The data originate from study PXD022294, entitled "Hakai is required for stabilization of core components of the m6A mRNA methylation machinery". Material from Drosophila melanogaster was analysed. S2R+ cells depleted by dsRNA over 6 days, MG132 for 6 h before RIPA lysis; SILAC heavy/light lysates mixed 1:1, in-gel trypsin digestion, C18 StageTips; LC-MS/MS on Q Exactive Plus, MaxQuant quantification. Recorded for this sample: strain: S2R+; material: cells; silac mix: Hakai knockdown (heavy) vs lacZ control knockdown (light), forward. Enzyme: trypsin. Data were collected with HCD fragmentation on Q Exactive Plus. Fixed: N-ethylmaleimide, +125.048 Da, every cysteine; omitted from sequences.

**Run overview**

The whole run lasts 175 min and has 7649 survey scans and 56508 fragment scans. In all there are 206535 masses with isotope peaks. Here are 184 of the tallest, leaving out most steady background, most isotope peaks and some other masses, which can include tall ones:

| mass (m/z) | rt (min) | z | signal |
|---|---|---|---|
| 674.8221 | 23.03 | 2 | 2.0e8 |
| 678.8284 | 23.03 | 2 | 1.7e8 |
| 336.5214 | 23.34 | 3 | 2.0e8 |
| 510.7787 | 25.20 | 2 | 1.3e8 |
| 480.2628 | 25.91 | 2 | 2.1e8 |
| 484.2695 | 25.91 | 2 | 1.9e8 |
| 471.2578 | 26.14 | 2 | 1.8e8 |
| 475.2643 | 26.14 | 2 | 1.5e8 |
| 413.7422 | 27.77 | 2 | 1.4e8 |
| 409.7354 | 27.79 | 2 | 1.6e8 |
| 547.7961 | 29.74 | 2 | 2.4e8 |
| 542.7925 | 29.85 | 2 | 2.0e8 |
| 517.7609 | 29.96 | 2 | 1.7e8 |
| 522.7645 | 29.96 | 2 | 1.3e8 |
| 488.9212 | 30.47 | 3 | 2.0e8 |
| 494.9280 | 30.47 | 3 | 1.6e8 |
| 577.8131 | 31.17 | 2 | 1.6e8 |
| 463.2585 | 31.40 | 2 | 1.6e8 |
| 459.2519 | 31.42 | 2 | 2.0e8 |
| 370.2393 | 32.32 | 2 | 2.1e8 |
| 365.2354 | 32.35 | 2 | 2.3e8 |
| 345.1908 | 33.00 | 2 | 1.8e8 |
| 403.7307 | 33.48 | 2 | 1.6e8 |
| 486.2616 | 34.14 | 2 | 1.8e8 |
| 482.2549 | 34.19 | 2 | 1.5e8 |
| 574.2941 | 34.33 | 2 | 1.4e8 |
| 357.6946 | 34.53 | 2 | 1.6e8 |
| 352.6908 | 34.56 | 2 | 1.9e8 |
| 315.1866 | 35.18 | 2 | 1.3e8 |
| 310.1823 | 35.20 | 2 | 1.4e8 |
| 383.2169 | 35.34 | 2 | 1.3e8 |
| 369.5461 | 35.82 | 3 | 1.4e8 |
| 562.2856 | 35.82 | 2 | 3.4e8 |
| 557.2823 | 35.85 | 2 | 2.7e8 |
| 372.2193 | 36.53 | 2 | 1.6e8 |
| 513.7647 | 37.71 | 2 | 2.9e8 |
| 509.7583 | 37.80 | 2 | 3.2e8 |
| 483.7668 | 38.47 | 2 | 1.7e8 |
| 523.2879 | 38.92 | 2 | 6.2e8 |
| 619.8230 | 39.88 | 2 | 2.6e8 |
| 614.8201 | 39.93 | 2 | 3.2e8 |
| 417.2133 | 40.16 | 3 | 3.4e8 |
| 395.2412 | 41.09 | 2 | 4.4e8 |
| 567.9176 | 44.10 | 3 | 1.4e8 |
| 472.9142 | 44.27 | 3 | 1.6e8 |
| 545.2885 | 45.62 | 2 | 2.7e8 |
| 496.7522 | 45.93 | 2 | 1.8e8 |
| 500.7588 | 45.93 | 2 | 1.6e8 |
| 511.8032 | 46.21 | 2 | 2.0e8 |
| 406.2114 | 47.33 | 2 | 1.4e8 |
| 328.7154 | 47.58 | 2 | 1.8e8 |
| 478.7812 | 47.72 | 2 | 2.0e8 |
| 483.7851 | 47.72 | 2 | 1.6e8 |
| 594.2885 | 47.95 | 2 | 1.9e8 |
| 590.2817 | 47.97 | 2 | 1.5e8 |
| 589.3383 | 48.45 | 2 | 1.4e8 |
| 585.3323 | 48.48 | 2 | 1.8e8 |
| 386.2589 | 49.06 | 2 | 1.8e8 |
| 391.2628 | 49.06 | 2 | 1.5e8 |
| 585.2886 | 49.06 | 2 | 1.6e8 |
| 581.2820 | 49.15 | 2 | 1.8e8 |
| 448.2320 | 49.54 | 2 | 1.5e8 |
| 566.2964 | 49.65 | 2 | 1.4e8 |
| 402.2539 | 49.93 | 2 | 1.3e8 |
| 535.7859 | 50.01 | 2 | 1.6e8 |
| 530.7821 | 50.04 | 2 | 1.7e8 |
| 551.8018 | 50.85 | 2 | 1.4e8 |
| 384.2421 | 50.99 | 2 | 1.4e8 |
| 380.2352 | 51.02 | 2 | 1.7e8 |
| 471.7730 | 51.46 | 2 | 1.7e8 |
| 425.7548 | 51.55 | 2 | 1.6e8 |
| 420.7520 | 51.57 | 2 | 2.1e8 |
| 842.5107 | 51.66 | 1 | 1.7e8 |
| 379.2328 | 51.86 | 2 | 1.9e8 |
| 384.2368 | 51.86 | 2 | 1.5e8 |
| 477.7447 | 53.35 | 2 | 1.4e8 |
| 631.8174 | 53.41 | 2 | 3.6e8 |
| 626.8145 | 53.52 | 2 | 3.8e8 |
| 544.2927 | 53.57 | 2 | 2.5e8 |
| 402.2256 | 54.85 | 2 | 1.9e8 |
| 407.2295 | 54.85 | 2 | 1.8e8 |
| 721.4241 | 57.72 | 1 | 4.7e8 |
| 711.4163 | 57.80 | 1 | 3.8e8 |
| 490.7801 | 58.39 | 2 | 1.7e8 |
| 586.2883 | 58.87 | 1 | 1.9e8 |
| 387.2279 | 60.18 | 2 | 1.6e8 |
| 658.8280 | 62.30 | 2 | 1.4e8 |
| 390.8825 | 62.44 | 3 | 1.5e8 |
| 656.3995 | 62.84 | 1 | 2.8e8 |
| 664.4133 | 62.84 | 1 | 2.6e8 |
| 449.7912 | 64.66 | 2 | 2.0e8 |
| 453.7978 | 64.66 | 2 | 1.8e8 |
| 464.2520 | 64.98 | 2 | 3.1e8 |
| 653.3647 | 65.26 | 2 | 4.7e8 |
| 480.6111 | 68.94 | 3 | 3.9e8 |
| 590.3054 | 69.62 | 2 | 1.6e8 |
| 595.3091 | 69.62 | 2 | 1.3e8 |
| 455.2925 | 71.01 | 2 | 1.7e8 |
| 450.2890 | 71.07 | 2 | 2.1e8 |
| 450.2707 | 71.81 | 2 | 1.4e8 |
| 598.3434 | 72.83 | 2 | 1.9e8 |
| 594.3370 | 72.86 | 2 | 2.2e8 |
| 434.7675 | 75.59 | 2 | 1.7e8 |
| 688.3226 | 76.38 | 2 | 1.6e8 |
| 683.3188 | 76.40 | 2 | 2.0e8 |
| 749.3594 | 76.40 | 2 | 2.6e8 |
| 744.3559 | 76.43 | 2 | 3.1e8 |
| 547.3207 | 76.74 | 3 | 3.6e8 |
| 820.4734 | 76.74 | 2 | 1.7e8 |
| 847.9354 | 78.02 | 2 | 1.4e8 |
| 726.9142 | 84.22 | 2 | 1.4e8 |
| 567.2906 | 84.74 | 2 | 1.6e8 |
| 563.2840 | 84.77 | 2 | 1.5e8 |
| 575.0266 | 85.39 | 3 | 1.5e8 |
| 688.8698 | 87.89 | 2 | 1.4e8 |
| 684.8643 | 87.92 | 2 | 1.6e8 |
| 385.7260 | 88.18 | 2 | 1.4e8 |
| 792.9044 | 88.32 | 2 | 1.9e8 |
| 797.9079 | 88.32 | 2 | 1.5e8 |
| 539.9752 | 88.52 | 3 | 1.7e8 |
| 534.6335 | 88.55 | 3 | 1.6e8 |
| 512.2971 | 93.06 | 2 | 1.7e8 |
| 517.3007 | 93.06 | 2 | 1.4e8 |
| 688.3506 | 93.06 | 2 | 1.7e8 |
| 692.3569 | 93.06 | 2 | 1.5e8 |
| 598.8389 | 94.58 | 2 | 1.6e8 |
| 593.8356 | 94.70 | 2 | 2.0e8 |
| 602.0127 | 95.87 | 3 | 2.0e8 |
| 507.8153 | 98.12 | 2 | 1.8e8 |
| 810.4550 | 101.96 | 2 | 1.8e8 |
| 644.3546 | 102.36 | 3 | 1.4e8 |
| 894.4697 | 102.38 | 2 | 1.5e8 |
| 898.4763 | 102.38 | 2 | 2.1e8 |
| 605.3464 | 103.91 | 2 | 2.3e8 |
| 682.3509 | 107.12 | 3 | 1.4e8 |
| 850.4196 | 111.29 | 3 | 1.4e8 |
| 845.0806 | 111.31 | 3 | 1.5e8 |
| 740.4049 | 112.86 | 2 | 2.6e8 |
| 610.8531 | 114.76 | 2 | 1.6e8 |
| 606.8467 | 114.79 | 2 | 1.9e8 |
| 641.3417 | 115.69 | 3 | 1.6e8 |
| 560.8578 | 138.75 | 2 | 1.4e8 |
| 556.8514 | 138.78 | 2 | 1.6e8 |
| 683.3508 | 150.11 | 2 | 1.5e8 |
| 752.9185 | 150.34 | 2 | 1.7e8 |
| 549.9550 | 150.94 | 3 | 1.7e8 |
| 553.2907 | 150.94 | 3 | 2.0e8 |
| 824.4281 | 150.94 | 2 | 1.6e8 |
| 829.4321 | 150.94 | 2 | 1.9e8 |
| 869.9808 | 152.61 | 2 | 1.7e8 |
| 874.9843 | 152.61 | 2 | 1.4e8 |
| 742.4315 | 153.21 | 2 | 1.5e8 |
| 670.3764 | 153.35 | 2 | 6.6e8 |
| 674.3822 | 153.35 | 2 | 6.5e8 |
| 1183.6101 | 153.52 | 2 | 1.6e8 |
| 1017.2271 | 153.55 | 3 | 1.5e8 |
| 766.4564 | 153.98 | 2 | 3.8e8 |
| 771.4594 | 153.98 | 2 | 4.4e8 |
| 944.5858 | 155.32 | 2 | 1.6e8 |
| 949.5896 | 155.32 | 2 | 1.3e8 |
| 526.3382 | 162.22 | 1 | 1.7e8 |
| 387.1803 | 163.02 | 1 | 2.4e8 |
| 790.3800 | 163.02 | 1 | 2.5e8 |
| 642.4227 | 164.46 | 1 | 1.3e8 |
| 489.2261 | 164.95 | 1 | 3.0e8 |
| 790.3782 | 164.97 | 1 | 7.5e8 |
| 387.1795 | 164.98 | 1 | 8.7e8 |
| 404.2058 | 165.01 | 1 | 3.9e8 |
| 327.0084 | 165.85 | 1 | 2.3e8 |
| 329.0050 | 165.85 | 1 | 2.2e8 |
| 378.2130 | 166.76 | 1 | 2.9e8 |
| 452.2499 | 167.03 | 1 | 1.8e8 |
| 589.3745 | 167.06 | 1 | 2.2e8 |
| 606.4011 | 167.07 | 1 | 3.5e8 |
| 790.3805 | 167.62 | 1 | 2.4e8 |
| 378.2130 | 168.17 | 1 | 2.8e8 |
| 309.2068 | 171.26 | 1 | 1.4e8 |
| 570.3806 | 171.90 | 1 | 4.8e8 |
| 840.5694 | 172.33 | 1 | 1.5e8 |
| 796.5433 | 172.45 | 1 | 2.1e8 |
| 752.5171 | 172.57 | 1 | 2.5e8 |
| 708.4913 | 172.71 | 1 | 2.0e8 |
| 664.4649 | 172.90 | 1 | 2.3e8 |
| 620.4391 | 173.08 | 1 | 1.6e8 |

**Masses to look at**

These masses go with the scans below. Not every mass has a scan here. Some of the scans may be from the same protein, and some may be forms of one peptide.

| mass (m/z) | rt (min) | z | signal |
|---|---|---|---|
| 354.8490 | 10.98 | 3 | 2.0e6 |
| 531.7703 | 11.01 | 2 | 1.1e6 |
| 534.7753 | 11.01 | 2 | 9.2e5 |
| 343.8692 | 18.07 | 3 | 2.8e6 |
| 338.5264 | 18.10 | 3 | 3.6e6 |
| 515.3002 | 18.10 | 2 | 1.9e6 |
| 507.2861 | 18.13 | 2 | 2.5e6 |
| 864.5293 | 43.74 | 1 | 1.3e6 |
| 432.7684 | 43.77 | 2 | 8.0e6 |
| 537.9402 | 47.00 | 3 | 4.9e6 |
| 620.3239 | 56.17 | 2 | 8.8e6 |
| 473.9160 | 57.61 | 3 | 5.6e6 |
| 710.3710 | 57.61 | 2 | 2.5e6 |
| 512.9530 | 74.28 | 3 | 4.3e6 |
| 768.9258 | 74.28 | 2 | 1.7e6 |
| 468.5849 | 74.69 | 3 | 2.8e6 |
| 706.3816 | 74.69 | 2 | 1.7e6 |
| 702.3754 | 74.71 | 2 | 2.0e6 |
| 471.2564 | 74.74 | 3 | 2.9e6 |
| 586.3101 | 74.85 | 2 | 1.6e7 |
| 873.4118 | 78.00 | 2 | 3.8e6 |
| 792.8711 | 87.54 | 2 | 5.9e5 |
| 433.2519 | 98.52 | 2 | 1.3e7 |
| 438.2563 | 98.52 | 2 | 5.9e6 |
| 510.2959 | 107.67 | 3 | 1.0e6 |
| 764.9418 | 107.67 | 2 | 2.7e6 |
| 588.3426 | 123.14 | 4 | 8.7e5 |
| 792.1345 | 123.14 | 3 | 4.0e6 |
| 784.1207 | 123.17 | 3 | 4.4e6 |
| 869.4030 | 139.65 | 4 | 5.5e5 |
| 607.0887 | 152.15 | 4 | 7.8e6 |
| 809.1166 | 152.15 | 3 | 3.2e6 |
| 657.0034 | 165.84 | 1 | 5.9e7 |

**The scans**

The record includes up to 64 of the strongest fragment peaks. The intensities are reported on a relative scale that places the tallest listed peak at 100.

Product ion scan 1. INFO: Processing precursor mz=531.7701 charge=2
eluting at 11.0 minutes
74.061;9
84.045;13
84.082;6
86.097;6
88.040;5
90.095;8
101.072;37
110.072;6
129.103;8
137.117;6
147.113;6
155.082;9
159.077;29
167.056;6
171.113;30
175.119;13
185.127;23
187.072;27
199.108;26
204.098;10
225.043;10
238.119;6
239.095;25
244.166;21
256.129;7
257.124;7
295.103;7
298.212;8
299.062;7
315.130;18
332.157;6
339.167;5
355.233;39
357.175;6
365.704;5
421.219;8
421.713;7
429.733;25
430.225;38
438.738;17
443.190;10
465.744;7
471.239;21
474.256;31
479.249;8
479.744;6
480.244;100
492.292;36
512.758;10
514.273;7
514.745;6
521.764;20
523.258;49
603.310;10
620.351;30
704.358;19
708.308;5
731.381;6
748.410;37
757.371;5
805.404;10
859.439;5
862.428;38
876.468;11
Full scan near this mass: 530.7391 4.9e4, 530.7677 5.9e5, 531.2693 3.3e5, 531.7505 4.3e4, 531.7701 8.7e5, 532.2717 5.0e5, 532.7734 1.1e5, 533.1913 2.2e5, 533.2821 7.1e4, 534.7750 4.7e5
Match: TPGTTGQSSPK isolated at M+2
How sure: 99%
Protein: Dynein light intermediate chain (Dlic, Q9VZ20)
Explained peaks:
74.061	a1
84.045	imm Q-NH3
84.082	imm K-NH3
101.072	imm Q
129.103	y1-H2O
147.113	y1
171.113	a2
199.108	b2
238.119	b3-H2O
244.166	y2
256.129	b3
339.167	b4-H2O
357.175	b4
471.239	y10-H2O++
480.244	y10++
521.764	precursor-H2O++
603.310	y6
704.358	y7
805.404	y8
862.428	y9

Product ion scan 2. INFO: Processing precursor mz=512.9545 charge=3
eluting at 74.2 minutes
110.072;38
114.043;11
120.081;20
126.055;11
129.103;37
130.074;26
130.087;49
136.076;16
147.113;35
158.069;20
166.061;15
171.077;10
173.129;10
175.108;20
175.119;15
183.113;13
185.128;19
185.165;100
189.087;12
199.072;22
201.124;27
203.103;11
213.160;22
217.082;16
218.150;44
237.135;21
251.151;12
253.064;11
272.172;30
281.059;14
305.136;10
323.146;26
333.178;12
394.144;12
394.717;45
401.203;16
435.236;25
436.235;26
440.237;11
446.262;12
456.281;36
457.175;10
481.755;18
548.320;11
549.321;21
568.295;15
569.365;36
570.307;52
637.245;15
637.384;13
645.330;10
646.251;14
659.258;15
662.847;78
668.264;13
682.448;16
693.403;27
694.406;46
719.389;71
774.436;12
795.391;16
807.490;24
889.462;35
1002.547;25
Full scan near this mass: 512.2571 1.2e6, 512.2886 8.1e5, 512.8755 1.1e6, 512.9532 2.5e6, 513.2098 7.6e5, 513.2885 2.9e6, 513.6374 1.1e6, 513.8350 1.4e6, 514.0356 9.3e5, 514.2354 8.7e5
Match: VLGQHIDSLQLDAK
How sure: 99%
Protein: Dynein light intermediate chain (Dlic, Q9VZ20)
Explained peaks:
110.072	imm H
129.103	y1-H2O
130.087	y1-NH3
147.113	y1
185.165	a2
201.124	y2-NH3
213.160	b2
218.150	y2
251.151	internal HI
323.146	internal GQH
333.178	y3
436.235	y8-H2O++
446.262	y4
570.307	y10++
662.847	y12++
719.389	y13++
774.436	y7
889.462	y8
1002.547	y9

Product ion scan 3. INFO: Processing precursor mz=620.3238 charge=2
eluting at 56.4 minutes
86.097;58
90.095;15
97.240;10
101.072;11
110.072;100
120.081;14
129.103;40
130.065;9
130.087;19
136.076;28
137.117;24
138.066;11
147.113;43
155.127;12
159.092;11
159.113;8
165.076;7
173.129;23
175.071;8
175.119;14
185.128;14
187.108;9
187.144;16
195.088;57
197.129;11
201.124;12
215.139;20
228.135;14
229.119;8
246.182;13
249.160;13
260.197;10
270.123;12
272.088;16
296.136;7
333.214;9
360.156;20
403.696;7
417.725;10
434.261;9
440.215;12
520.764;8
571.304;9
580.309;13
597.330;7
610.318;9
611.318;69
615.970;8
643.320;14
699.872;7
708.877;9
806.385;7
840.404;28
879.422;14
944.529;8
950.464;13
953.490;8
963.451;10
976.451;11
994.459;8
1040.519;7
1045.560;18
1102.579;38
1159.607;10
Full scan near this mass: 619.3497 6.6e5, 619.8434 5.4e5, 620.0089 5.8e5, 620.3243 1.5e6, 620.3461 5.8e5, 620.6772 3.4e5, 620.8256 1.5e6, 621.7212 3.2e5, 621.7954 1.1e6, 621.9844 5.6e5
Match: HGTSLFYTSVK
How sure: 99%
Protein: Dynein light intermediate chain (Dlic, Q9VZ20)
Explained peaks:
86.097	imm L/I
110.072	imm H
120.081	imm F
129.103	y1-H2O
130.087	y1-NH3
136.076	imm Y
147.113	y1
159.113	internal SV-CO
173.129	internal SL-CO
187.108	internal SV
195.088	b2
201.124	internal SL
246.182	y2
296.136	b3
333.214	y3
403.696	b7++
434.261	y4
597.330	y5
611.318	precursor-H2O++
643.320	b6
806.385	b7
976.451	b9-H2O
994.459	b9
1045.560	y9
1102.579	y10

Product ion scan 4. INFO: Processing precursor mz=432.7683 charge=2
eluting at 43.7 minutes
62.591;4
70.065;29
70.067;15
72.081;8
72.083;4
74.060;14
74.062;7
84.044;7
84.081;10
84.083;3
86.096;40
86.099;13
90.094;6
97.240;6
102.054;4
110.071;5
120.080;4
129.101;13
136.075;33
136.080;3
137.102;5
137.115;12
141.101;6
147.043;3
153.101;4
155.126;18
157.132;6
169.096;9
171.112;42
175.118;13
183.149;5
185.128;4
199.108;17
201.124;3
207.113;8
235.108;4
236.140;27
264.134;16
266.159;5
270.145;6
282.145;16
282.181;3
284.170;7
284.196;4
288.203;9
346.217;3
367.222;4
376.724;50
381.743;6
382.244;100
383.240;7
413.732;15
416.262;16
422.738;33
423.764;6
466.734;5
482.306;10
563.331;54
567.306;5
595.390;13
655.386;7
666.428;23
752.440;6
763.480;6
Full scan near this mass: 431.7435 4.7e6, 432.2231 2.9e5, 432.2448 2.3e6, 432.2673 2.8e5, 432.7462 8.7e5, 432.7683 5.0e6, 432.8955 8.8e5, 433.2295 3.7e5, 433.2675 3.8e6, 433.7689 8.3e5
Match: TPALVVEK(+8)
How sure: 99%
Protein: Dynein light intermediate chain (Dlic, Q9VZ20)
Explained peaks:
70.065	imm P
72.081	imm V
74.060	a1
84.044	imm E-H2O
86.096	imm L/I
102.054	imm E
137.115	y1-H2O
141.101	internal PA-CO
155.126	y1
157.132	internal AL-CO
169.096	internal PA
171.112	a2
185.128	internal AL
199.108	b2
266.159	y2-H2O
270.145	b3
282.181	internal PAL
284.170	y2
284.196	internal ALV
382.244	y7++
383.240	y3
423.764	precursor-H2O++
595.390	y5
666.428	y6
763.480	y7

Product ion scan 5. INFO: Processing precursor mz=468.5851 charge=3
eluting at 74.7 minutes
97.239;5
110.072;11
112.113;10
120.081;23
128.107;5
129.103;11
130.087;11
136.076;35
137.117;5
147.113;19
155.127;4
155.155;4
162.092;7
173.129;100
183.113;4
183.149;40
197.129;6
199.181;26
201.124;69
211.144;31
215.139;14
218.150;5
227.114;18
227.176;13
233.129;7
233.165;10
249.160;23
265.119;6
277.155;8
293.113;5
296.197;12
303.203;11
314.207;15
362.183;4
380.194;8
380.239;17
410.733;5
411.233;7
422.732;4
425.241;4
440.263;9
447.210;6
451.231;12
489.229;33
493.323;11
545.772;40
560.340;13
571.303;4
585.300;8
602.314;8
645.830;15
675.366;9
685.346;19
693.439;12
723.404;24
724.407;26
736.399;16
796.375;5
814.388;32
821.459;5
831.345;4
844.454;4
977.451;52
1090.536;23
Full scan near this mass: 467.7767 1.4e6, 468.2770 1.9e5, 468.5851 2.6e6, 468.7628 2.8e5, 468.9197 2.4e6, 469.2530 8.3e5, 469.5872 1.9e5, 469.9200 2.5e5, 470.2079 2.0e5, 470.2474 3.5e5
Match: ISILYENMHGVK
How sure: 99%
Protein: Dynein light intermediate chain (Dlic, Q9VZ20)
Explained peaks:
110.072	imm H
129.103	y1-H2O
130.087	y1-NH3
136.076	imm Y
147.113	y1
173.129	a2
183.113	b2-H2O
199.181	internal IL-CO
201.124	b2
227.176	internal IL
249.160	internal LY-CO
265.119	internal YE-CO
277.155	internal LY
293.113	internal YE
296.197	b3-H2O
303.203	y3
314.207	b3
440.263	y4
489.229	y8++
545.772	y9++
571.303	y5
602.314	y10++
645.830	y11++
685.346	y6
796.375	y7-H2O
814.388	y7
977.451	y8
1090.536	y9

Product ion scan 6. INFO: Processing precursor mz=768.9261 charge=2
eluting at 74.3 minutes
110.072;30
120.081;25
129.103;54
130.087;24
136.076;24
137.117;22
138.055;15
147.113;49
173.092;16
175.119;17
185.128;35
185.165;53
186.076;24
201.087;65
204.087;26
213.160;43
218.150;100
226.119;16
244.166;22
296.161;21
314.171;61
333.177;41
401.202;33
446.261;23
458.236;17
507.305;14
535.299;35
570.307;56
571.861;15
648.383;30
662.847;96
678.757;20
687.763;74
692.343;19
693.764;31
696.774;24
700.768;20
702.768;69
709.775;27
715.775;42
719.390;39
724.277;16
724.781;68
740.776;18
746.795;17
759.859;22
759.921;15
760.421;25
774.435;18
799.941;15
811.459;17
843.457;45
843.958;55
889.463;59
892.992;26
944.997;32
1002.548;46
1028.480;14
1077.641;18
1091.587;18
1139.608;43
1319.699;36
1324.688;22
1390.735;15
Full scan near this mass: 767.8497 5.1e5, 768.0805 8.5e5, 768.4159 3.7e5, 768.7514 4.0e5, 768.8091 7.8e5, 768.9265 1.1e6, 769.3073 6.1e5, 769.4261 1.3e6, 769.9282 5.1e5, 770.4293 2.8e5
The same neutral mass as scan 2, at another charge and at about the same time. Recurring here: that scan's y3, y4, y7, y8, y9, y10++, y12++ and y13++.
Match: VLGQHIDSLQLDAK
How sure: 99%
Protein: Dynein light intermediate chain (Dlic, Q9VZ20)
Explained peaks:
110.072	imm H
129.103	y1-H2O
130.087	y1-NH3
147.113	y1
185.165	a2
213.160	b2
218.150	y2
333.177	y3
446.261	y4
507.305	a5
535.299	b5
570.307	y10++
648.383	b6
662.847	y12++
719.390	y13++
759.921	precursor-H2O++
760.421	precursor-H2O++ isotope
774.435	y7
889.463	y8
1002.548	y9
1091.587	b10
1139.608	y10
1319.699	b12
1324.688	y12
1390.735	b13

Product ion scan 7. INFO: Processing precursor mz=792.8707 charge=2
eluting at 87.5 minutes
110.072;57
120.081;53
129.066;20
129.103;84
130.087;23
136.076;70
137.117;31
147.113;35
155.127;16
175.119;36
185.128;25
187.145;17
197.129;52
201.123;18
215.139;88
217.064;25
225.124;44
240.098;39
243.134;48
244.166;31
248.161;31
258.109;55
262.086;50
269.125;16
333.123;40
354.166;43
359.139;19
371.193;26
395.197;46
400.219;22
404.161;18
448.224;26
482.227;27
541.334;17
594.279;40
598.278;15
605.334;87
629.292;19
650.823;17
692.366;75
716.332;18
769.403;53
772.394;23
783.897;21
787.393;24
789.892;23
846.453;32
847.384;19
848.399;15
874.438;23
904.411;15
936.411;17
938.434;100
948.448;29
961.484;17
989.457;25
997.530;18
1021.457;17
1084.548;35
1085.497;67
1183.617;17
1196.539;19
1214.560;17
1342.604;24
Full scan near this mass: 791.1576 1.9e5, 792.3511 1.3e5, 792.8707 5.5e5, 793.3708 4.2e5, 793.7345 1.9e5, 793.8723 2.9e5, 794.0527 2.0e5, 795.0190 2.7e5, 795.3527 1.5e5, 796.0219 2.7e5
Match: no peptide assigned

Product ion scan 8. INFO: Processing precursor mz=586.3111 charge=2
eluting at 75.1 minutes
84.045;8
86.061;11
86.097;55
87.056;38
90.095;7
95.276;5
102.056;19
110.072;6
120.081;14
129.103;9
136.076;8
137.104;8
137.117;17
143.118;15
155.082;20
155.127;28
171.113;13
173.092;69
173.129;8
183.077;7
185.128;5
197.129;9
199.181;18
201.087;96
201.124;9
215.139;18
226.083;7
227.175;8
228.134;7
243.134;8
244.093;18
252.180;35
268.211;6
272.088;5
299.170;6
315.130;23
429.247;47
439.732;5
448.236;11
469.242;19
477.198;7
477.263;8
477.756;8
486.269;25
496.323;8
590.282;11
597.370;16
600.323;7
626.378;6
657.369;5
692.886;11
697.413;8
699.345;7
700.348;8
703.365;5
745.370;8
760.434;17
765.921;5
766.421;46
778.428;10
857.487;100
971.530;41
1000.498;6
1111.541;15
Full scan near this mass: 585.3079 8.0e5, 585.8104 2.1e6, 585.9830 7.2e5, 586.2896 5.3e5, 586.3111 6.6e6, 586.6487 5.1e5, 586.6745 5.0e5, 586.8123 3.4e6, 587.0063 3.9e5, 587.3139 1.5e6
Match: AENPYTDIIK(+8)
How sure: 99%
Protein: Dynein light intermediate chain (Dlic, Q9VZ20)
Explained peaks:
84.045	imm E-H2O
86.097	imm L/I
87.056	imm N
102.056	imm E
136.076	imm Y
137.117	y1-H2O
155.127	y1
173.092	a2
183.077	b2-H2O
199.181	internal II-CO
201.087	b2
226.083	internal EN-H2O
227.175	internal II
244.093	internal EN
268.211	y2
315.130	b3
429.247	y7++
477.198	internal PYTD
477.263	y8-H2O++
477.756	y8-NH3++
486.269	y8++
496.323	y4
590.282	internal PYTDI
597.370	y5
703.365	internal PYTDII
760.434	y6
857.487	y7
971.530	y8

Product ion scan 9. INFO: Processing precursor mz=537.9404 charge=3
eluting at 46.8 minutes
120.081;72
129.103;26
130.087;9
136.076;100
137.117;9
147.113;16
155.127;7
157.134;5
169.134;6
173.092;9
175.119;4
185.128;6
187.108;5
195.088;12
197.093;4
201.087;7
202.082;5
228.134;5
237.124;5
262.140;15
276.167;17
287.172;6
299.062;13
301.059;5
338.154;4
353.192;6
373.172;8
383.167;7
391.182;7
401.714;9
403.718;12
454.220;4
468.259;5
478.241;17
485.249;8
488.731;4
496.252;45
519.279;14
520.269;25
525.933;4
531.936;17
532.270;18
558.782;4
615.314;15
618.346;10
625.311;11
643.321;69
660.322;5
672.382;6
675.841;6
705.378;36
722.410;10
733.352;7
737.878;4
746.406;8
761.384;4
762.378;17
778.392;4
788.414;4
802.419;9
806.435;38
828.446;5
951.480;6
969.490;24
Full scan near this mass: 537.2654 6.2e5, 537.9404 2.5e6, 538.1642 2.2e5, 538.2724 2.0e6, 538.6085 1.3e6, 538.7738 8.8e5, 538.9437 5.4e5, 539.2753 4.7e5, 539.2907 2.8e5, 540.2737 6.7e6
Against scan 3, the neutral mass is about 372.17 Da heavier. Recurring here: scan 3's b2, b6 and y1. Shifted by that mass: that scan's y2 to 618.346 (y5 here), y3 to 705.378 (y6 here), y5 to 969.490 (y8 here).
Match: HGTSLFYTSVKEDK
How sure: 99%
Protein: Dynein light intermediate chain (Dlic, Q9VZ20)
Explained peaks:
120.081	imm F
129.103	y1-H2O
130.087	y1-NH3
136.076	imm Y
147.113	y1
187.108	internal SV
195.088	b2
262.140	y2
353.192	y6++
373.172	y3-H2O
383.167	b4
391.182	y3
403.718	y7++
454.220	b8++
468.259	a5
478.241	b5-H2O
485.249	y8++
488.731	b9-H2O++
496.252	b5
519.279	y4
531.936	precursor-H2O+++
532.270	precursor-H2O+++ isotope
558.782	y9++
618.346	y5
625.311	b6-H2O
643.321	b6
675.841	b12++
705.378	y6
733.352	b13++
737.878	y13++
788.414	y7-H2O
951.480	y8-H2O
969.490	y8

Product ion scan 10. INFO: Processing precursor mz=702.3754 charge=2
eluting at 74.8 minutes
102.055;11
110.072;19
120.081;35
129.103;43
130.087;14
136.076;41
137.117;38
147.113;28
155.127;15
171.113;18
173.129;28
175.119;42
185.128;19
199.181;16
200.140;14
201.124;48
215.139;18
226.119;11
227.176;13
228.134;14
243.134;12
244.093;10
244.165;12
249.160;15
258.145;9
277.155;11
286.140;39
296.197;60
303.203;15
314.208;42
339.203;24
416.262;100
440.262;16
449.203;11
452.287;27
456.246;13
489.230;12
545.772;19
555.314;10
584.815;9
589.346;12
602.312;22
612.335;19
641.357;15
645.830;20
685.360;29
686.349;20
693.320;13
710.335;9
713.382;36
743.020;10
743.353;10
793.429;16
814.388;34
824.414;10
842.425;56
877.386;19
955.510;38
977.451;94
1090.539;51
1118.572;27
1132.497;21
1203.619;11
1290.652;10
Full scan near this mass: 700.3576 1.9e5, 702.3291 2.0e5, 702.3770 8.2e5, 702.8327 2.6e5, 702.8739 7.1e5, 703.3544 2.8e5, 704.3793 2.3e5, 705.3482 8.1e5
Same neutral mass as scan 5, at another charge and at about the same time. The peaks in common include that scan's y4, y7, y8, y8++, y9, y9++, y10++ and y11++.
Match: ISILYENMHGVK
How sure: 99%
Protein: Dynein light intermediate chain (Dlic, Q9VZ20)
Explained peaks:
102.055	imm E
110.072	imm H
129.103	y1-H2O
130.087	y1-NH3
136.076	imm Y
147.113	y1
173.129	a2
201.124	b2
296.197	b3-H2O
303.203	y3
314.208	b3
440.262	y4
489.230	y8++
545.772	y9++
602.312	y10++
645.830	y11++
814.388	y7
977.451	y8
1090.539	y9
1203.619	y10
1290.652	y11

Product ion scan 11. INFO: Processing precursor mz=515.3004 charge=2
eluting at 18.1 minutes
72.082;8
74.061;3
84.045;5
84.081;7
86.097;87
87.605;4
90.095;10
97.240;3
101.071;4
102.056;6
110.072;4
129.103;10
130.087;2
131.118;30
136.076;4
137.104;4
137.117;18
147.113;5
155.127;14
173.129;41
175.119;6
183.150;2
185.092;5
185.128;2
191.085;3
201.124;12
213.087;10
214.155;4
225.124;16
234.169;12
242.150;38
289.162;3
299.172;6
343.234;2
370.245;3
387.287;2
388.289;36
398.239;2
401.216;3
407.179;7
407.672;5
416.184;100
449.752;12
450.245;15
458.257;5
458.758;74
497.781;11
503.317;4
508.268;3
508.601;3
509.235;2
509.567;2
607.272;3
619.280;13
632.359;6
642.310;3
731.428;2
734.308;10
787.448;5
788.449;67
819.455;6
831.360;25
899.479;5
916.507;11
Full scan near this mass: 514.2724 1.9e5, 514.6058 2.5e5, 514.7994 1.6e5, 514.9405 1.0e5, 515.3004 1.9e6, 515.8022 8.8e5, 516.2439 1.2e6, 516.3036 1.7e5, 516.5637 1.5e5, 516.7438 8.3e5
Match: LQGVEDPK(+8)K(+8)
How sure: 99%
Protein: Dynein light intermediate chain (Dlic, Q9VZ20)
Explained peaks:
72.082	imm V
84.045	imm E-H2O
86.097	imm L/I
101.071	imm Q
102.056	imm E
137.117	y1-H2O
155.127	y1
185.092	internal DP-CO
213.087	internal DP
214.155	a2
225.124	b2-NH3
234.169	internal PK(+8)
242.150	b2
299.172	b3
370.245	a4
388.289	y3
398.239	b4
449.752	y8-H2O++
450.245	y8-NH3++
458.758	y8++
503.317	y4
632.359	y5
642.310	b6
731.428	y6
788.449	y7
899.479	y8-NH3
916.507	y8

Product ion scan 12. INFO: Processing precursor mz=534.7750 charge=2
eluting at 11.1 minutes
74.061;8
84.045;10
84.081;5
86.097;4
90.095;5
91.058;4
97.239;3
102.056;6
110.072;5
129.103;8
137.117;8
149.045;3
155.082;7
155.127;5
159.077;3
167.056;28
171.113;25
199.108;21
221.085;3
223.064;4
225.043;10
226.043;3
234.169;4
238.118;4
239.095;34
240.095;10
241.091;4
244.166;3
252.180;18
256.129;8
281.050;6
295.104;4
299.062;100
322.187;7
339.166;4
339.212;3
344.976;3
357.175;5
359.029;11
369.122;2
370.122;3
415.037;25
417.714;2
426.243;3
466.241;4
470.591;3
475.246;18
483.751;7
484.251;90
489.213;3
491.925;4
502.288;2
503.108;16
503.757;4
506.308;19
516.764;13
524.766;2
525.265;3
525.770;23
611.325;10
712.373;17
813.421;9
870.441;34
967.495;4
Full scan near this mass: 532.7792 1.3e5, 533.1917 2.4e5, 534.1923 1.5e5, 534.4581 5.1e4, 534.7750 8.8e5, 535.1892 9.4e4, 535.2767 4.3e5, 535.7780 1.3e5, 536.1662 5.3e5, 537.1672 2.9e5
Match: TPGTTGQSSPK(+8)
How sure: 99%
Protein: Dynein light intermediate chain (Dlic, Q9VZ20)
Explained peaks:
74.061	a1
84.045	imm Q-NH3
137.117	y1-H2O
155.082	internal PG
155.127	y1
159.077	internal GT
171.113	a2
199.108	b2
234.169	y2-H2O
238.118	b3-H2O
252.180	y2
256.129	b3
322.187	y3-NH3
339.166	b4-H2O
339.212	y3
357.175	b4
426.243	y4
475.246	y10-H2O++
484.251	y10++
525.770	precursor-H2O++
611.325	y6
712.373	y7
813.421	y8
870.441	y9
967.495	y10

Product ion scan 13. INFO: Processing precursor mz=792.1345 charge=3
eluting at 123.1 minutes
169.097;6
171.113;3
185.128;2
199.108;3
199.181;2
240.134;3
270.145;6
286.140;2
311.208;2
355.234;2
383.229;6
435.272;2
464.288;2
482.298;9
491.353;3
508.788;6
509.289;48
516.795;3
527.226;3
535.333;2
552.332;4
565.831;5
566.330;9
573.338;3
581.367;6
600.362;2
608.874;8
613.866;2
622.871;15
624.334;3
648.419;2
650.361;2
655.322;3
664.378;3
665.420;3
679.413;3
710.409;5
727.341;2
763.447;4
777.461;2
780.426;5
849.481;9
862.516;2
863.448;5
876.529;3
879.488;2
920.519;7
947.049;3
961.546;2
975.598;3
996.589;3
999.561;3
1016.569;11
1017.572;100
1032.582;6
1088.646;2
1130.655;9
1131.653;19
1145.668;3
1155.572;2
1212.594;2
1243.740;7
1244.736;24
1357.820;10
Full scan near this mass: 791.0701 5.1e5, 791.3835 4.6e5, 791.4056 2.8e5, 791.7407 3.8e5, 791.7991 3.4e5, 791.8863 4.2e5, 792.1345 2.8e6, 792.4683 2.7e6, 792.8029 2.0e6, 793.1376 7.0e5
Match: TPALVVEK(+8)DAVLIPAGWDSLK(+8)K(+8)
How sure: 99%
Protein: Dynein light intermediate chain (Dlic, Q9VZ20)
Explained peaks:
169.097	internal PA
171.113	a2
185.128	internal AL
199.108	b2
270.145	b3
286.140	internal DAV
355.234	a4
383.229	b4
464.288	b5-H2O
482.298	b5
491.353	y4
509.289	y9++
516.795	b10++
527.226	internal PAGWD
565.831	y10++
566.330	b11++
581.367	b6
613.866	b12-H2O++
622.871	b12++
679.413	b13++
710.409	b7
849.481	y7
920.519	y8
947.049	y17++
961.546	b9
996.589	y18++
999.561	y9-H2O
1017.572	y9
1032.582	b10
1088.646	y20++
1130.655	y10
1131.653	b11
1243.740	y11
1244.736	b12
1357.820	b13

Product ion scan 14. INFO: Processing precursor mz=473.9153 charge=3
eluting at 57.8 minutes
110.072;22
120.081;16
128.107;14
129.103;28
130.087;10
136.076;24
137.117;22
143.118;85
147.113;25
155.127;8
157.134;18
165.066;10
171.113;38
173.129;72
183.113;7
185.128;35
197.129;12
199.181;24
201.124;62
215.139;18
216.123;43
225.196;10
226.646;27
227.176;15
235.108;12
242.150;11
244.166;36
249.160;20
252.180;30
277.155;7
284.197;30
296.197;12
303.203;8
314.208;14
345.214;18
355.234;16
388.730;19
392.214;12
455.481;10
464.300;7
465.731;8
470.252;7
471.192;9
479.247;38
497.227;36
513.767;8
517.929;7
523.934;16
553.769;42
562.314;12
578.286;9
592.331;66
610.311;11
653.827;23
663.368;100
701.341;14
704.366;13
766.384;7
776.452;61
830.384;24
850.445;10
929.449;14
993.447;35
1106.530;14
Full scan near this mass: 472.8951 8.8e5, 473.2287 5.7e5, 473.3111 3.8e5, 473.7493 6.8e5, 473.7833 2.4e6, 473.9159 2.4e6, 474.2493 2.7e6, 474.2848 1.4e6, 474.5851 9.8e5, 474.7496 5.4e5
Relative to scan 10, this peptide measures about 15.99 Da heavier. Recurring here: scan 10's b2, b3, y1 and y3. Moved by the same mass, divided by the ion's charge: scan 10's y7 to 830.384, y8 to 993.447, y8++ to 497.227, y9 to 1106.530, y9++ to 553.769.
Match: ISILYENM(ox)HGVK
How sure: 99%
Protein: Dynein light intermediate chain (Dlic, Q9VZ20)
Explained peaks:
110.072	imm H
129.103	y1-H2O
130.087	y1-NH3
136.076	imm Y
147.113	y1
173.129	a2
183.113	b2-H2O
201.124	b2
296.197	b3-H2O
303.203	y3
314.208	b3
497.227	y8++
553.769	y9++
610.311	y10++
653.827	y11++
701.341	y6
766.384	y7-CH4SO
830.384	y7
929.449	y8-CH4SO
993.447	y8
1106.530	y9

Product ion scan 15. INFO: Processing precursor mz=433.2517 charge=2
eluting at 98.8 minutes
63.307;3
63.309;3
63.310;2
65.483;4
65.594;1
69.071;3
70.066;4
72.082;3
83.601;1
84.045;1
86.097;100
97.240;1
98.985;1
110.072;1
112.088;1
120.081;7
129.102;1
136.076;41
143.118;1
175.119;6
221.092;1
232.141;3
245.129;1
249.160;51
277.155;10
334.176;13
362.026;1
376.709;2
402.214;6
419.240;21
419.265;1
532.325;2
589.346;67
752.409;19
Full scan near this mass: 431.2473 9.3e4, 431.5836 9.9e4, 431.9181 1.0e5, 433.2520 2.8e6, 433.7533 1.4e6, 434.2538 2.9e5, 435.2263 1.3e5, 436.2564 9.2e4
Match: IYGLPFR
How sure: 98%
Protein: Dynein light intermediate chain (Dlic, Q9VZ20)
Explained peaks:
70.066	imm P
86.097	imm L/I
112.088	imm R-NH3
120.081	imm F
136.076	imm Y
175.119	y1
221.092	internal YG
245.129	internal PF
249.160	a2
277.155	b2
334.176	b3
376.709	y6++
402.214	y3-NH3
419.240	y3
532.325	y4
589.346	y5
752.409	y6

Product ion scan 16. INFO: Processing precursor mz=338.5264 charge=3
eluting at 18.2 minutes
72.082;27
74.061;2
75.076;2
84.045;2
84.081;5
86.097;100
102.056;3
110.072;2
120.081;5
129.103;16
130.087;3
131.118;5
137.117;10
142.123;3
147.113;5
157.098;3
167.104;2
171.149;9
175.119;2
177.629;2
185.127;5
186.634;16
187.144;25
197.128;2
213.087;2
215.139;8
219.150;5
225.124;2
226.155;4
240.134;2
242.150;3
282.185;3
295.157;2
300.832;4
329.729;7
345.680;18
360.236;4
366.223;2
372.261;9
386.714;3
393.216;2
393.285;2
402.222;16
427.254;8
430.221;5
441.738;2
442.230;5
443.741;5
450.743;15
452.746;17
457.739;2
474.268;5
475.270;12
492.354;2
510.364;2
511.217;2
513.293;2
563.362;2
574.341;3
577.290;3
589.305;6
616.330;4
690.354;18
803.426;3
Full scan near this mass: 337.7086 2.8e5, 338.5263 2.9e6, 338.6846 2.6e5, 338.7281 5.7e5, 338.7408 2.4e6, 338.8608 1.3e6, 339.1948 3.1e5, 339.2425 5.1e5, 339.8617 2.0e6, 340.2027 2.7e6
Relative to scan 11, this peptide measures about 16.03 Da lighter. The peaks in common include that scan's b2. Shifted by that mass, divided by the ion's charge: that scan's y3 to 372.261, y5 to 616.330, y8++ to 450.743.
Match: LQGVEDPKK
How sure: 95%
Protein: Dynein light intermediate chain (Dlic, Q9VZ20)
Explained peaks:
72.082	imm V
74.061	y1++
84.045	imm E-H2O
84.081	imm K-NH3
86.097	imm L/I
102.056	imm E
129.103	y1-H2O
130.087	y1-NH3
147.113	y1
157.098	internal GV
186.634	y3++
213.087	internal DP
225.124	b2-NH3
226.155	internal PK
242.150	b2
300.832	y8+++
372.261	y3
386.714	y7++
441.738	y8-H2O++
442.230	y8-NH3++
450.743	y8++
616.330	y5

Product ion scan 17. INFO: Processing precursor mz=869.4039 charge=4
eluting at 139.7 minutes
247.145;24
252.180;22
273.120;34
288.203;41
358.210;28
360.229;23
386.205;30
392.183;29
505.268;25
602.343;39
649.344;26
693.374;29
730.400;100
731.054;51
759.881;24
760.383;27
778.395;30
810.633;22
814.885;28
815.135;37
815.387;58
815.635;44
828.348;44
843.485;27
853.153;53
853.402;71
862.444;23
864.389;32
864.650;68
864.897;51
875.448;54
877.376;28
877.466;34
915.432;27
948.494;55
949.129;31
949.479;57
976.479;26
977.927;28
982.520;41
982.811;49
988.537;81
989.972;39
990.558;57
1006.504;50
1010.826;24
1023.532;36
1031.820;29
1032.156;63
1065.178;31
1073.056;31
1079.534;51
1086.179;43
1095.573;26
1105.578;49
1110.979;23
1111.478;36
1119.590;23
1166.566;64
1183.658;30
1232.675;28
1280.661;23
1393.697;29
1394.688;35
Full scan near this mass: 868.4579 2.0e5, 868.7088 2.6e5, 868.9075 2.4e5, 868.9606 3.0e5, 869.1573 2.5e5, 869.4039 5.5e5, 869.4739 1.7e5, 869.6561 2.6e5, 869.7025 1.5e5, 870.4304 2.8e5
Match: TDYM(ox)TTLEKEYEYRDEHFDFIQQWIR isolated at M+2
How sure: 99%
Protein: Dynein light intermediate chain (Dlic, Q9VZ20)
Explained peaks:
288.203	y2
602.343	y4
730.400	y5
759.881	y11++
760.383	y11++ isotope
814.885	y24++++
815.135	y24++++ isotope
815.387	y24++++ 2nd isotope
815.635	y24++++ 3rd isotope
828.348	b19+++
843.485	y6
864.650	precursor-NH3++++
864.897	precursor-NH3++++ isotope
877.376	b20+++
949.129	y21+++
977.927	b15++
982.811	y22+++
990.558	y7
1031.820	y23+++
1032.156	y23+++ isotope
1086.179	y24+++
1105.578	y8
1110.979	b17++
1111.478	b17++ isotope

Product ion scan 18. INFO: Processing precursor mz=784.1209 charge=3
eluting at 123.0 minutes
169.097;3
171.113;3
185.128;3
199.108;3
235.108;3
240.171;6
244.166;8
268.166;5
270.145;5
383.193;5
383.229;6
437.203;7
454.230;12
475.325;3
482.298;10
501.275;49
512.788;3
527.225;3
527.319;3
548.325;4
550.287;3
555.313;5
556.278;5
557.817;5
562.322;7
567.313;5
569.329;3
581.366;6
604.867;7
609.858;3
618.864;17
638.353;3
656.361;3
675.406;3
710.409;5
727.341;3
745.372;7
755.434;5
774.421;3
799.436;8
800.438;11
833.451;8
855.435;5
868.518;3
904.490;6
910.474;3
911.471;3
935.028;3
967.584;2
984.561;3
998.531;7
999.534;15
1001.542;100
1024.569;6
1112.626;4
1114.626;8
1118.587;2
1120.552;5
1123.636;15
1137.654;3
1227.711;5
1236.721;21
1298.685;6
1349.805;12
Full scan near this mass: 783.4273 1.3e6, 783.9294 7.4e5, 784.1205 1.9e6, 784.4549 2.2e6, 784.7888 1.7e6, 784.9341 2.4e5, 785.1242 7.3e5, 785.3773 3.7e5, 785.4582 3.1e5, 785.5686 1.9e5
Against scan 13, the neutral mass is about 24.04 Da lighter. The peaks in common include scan 13's b2, b3, b4, b5, b6 and b7. Shifted by that mass, divided by the ion's charge: that scan's y17++ to 935.028, y18++ to 984.561.
Match: TPALVVEKDAVLIPAGWDSLKK
How sure: 99%
Protein: Dynein light intermediate chain (Dlic, Q9VZ20)
Explained peaks:
169.097	internal PA
171.113	a2
185.128	internal AL
199.108	b2
270.145	b3
383.229	b4
475.325	y4
482.298	b5
501.275	y9++
512.788	b10++
527.225	internal PAGWD
557.817	y10++
562.322	b11++
581.366	b6
609.858	b12-H2O++
618.864	b12++
675.406	b13++
710.409	b7
833.451	y7
904.490	y8
935.028	y17++
984.561	y18++
1001.542	y9
1024.569	b10
1114.626	y10
1123.636	b11
1227.711	y11
1236.721	b12
1349.805	b13

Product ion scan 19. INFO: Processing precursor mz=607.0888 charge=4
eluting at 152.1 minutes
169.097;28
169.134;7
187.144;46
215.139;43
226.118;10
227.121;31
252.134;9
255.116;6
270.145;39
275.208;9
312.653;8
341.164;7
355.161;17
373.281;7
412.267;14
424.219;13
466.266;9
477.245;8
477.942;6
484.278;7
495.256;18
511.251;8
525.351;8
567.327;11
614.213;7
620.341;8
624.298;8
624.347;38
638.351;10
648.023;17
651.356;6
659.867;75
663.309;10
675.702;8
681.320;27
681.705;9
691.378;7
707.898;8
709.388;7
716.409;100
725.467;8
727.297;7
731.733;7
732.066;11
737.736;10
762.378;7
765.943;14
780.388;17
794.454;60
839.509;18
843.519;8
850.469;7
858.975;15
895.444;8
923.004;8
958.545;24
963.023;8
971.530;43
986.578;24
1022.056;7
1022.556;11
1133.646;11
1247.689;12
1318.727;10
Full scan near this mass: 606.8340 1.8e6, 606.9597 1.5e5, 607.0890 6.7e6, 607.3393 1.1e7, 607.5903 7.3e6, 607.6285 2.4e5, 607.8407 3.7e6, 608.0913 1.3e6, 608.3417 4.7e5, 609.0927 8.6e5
Match: LTPATPGAEGVLANFFNSLLHKK
How sure: 99%
Protein: Dynein light intermediate chain (Dlic, Q9VZ20)
Explained peaks:
169.097	internal PA
187.144	a2
215.139	b2
226.118	internal PGA
252.134	internal TPA-H2O
270.145	internal TPA
275.208	y2
355.161	internal PGAE
412.267	y3
424.219	internal PATPG
466.266	b5-H2O
477.942	y12+++
484.278	b5
495.256	internal PATPGA
511.251	internal PGAEGV
525.351	y4
567.327	y9++
620.341	b7-H2O
624.347	y10++
638.351	b7
648.023	y18+++
651.356	y11-NH3++
659.867	y11++
681.705	y19+++
691.378	b8-H2O
707.898	y12-NH3++
709.388	b8
716.409	y12++
725.467	y6
737.736	y21+++
765.943	y13++
794.454	y14++
839.509	y7
850.469	y15-NH3++
858.975	y15++
895.444	b10
923.004	y17++
963.023	y18-NH3++
971.530	y18++
986.578	y8
1022.056	y19++
1022.556	y19++ isotope
1133.646	y9
1247.689	y10
1318.727	y11

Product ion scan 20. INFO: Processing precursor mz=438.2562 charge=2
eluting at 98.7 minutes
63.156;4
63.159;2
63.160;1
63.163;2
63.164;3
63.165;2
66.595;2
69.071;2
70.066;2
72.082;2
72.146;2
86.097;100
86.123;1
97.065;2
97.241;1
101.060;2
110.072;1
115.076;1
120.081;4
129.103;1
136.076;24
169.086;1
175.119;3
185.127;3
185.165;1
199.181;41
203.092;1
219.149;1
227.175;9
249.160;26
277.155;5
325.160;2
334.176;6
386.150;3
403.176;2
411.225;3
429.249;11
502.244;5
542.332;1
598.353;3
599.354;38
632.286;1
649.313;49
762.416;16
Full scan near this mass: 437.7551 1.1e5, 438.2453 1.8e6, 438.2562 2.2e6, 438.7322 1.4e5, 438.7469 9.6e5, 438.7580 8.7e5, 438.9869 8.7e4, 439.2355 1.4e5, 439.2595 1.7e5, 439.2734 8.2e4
Against scan 15, this peptide measures about 10.01 Da heavier. Recurring here: that scan's b2 and b3. Moved by the same mass: scan 15's y1 to 185.127, y3 to 429.249, y4 to 542.332, y5 to 599.354, y6 to 762.416.
Match: IYGLPFR(+10)
How sure: 98%
Protein: Dynein light intermediate chain (Dlic, Q9VZ20)
Explained peaks:
70.066	imm P
86.097	imm L/I
120.081	imm F
136.076	imm Y
185.127	y1
249.160	a2
277.155	b2
334.176	b3
429.249	y3
542.332	y4
599.354	y5
762.416	y6

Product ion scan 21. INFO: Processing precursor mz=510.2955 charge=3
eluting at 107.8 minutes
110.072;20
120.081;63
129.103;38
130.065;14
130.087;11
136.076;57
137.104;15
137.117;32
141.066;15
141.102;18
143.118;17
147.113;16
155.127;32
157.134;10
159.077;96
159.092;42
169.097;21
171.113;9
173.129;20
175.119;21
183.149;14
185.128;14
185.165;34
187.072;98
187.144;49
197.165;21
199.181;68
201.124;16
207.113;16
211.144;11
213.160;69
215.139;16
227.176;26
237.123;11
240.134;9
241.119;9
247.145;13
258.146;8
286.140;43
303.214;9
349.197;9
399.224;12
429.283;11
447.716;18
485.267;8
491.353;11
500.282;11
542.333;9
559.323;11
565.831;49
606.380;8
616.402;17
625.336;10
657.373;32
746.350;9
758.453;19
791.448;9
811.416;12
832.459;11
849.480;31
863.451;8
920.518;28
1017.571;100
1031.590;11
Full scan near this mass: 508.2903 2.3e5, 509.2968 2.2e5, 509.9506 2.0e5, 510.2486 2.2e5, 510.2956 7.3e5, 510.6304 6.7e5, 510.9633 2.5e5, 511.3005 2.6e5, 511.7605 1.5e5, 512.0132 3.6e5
Against scan 13, the neutral mass is about 845.52 Da lighter. Recurring here: that scan's y4, y7, y8, y9 and y10++. Moved by the same mass: that scan's b10 to 187.072 (b2 here), b11 to 286.140 (b3 here), b12 to 399.224 (b4 here).
Match: DAVLIPAGWDSLK(+8)K(+8)
How sure: 99%
Protein: Dynein light intermediate chain (Dlic, Q9VZ20)
Explained peaks:
137.117	y1-H2O
155.127	y1
159.077	a2
159.092	imm W
187.072	b2
258.146	a3
286.140	b3
399.224	b4
491.353	y4
500.282	y9-H2O++
565.831	y10++
606.380	y5
832.459	y7-NH3
849.480	y7
920.518	y8
1017.571	y9

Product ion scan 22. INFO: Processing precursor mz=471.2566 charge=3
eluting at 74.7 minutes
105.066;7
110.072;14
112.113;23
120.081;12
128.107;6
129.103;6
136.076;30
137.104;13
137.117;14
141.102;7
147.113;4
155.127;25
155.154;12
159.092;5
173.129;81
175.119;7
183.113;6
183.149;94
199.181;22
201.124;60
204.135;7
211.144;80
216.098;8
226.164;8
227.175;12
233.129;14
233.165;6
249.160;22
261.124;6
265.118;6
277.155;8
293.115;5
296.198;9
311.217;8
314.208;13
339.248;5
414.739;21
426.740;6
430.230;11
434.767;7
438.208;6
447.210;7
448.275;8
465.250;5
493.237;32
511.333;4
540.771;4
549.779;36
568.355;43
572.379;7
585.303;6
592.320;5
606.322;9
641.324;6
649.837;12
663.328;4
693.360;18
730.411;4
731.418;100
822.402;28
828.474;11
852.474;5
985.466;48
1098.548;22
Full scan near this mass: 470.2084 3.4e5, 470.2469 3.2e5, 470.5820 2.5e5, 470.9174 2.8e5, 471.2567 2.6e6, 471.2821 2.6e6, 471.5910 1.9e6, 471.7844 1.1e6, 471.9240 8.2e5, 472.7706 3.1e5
Relative to scan 10, the neutral mass is about 8.01 Da heavier. Recurring here: that scan's b2 and b3. Shifted by that mass: that scan's y1 to 155.127, y3 to 311.217, y4 to 448.275, y7 to 822.402, y8 to 985.466.
Match: ISILYENMHGVK(+8)
How sure: 99%
Protein: Dynein light intermediate chain (Dlic, Q9VZ20)
Explained peaks:
110.072	imm H
136.076	imm Y
137.117	y1-H2O
155.127	y1
173.129	a2
183.113	b2-H2O
199.181	internal IL-CO
201.124	b2
227.175	internal IL
249.160	internal LY-CO
265.118	internal YE-CO
277.155	internal LY
293.115	internal YE
296.198	b3-H2O
311.217	y3
314.208	b3
448.275	y4
465.250	precursor-H2O+++
493.237	y8++
540.771	y9-H2O++
549.779	y9++
606.322	y10++
641.324	y11-NH3++
649.837	y11++
693.360	y6
822.402	y7
985.466	y8
1098.548	y9

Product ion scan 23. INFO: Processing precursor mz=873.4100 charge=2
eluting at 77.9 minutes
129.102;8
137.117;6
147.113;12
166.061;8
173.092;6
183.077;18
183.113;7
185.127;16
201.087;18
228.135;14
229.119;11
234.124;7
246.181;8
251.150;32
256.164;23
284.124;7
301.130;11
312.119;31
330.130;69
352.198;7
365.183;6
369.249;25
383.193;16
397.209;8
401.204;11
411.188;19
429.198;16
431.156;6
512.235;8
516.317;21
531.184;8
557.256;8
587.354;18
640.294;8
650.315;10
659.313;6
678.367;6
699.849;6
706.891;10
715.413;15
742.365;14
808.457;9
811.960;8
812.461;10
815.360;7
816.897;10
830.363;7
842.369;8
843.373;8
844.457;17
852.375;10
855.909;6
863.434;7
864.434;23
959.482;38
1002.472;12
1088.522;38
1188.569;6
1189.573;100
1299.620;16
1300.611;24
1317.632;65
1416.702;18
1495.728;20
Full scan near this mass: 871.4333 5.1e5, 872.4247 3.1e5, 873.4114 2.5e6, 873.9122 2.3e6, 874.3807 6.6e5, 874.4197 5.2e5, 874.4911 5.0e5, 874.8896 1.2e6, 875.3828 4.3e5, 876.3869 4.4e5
Match: EAEVQTEDEQAFLAR(+10)
How sure: 90%
Protein: Dynein light intermediate chain (Dlic, Q9VZ20)
Explained peaks:
173.092	a2
183.077	b2-H2O
185.127	y1
201.087	b2
228.135	internal VQ
229.119	internal EV
256.164	y2
312.119	b3-H2O
330.130	b3
369.249	y3
401.204	a4
411.188	b4-H2O
429.198	b4
516.317	y4
557.256	b5
587.354	y5
640.294	b6-H2O
650.315	y11-H2O++
659.313	y11++
699.849	y12-H2O++
715.413	y6
844.457	y7
959.482	y8
1088.522	y9
1189.573	y10
1299.620	y11-H2O
1300.611	y11-NH3
1317.632	y11
1416.702	y12

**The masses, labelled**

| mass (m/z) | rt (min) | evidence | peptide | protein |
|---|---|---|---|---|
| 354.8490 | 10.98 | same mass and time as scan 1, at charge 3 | TPGTTGQSSPK isolated at M+2 | Dlic |
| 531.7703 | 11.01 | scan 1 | TPGTTGQSSPK isolated at M+2 | Dlic |
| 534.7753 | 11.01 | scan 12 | TPGTTGQSSPK(+8) | Dlic |
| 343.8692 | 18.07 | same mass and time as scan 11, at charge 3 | LQGVEDPK(+8)K(+8) | Dlic |
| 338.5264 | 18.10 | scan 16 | LQGVEDPKK | Dlic |
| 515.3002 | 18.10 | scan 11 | LQGVEDPK(+8)K(+8) | Dlic |
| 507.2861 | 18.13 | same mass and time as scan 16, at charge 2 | LQGVEDPKK | Dlic |
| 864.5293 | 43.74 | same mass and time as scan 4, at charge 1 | TPALVVEK(+8) | Dlic |
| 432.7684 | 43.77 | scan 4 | TPALVVEK(+8) | Dlic |
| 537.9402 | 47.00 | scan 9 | HGTSLFYTSVKEDK | Dlic |
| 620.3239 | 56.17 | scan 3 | HGTSLFYTSVK | Dlic |
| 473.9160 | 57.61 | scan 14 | ISILYENM(ox)HGVK | Dlic |
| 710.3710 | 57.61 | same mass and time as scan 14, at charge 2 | ISILYENM(ox)HGVK | Dlic |
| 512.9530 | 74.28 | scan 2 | VLGQHIDSLQLDAK | Dlic |
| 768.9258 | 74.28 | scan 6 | VLGQHIDSLQLDAK | Dlic |
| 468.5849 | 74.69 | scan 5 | ISILYENMHGVK | Dlic |
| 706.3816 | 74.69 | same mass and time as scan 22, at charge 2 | ISILYENMHGVK(+8) | Dlic |
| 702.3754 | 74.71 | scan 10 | ISILYENMHGVK | Dlic |
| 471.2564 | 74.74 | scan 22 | ISILYENMHGVK(+8) | Dlic |
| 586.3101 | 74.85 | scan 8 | AENPYTDIIK(+8) | Dlic |
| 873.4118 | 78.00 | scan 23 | EAEVQTEDEQAFLAR(+10) | Dlic |
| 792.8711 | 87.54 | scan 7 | unknown | - |
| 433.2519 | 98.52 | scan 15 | IYGLPFR | Dlic |
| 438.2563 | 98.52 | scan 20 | IYGLPFR(+10) | Dlic |
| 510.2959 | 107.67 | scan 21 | DAVLIPAGWDSLK(+8)K(+8) | Dlic |
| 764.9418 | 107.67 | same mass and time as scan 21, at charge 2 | DAVLIPAGWDSLK(+8)K(+8) | Dlic |
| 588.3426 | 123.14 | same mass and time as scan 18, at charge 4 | TPALVVEKDAVLIPAGWDSLKK | Dlic |
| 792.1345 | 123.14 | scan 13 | TPALVVEK(+8)DAVLIPAGWDSLK(+8)K(+8) | Dlic |
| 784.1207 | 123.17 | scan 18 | TPALVVEKDAVLIPAGWDSLKK | Dlic |
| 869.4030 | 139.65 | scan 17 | TDYM(ox)TTLEKEYEYRDEHFDFIQQWIR isolated at M+2 | Dlic |
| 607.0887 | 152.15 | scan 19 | LTPATPGAEGVLANFFNSLLHKK | Dlic |
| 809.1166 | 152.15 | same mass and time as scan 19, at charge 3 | LTPATPGAEGVLANFFNSLLHKK | Dlic |
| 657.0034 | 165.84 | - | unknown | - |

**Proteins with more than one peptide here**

- Scans 1, 2, 3, 4, 5, 6, 8, 9, 10, 11, 12, 13, 14, 15, 16, 17, 18, 19, 20, 21, 22 and 23: 14 peptides of Dynein light intermediate chain (Dlic, Q9VZ20). These scans cover residues 69-77, 150-163, 229-254, 260-273, 286-336, 348-362, 393-403 and 409-431 of its 493 residues.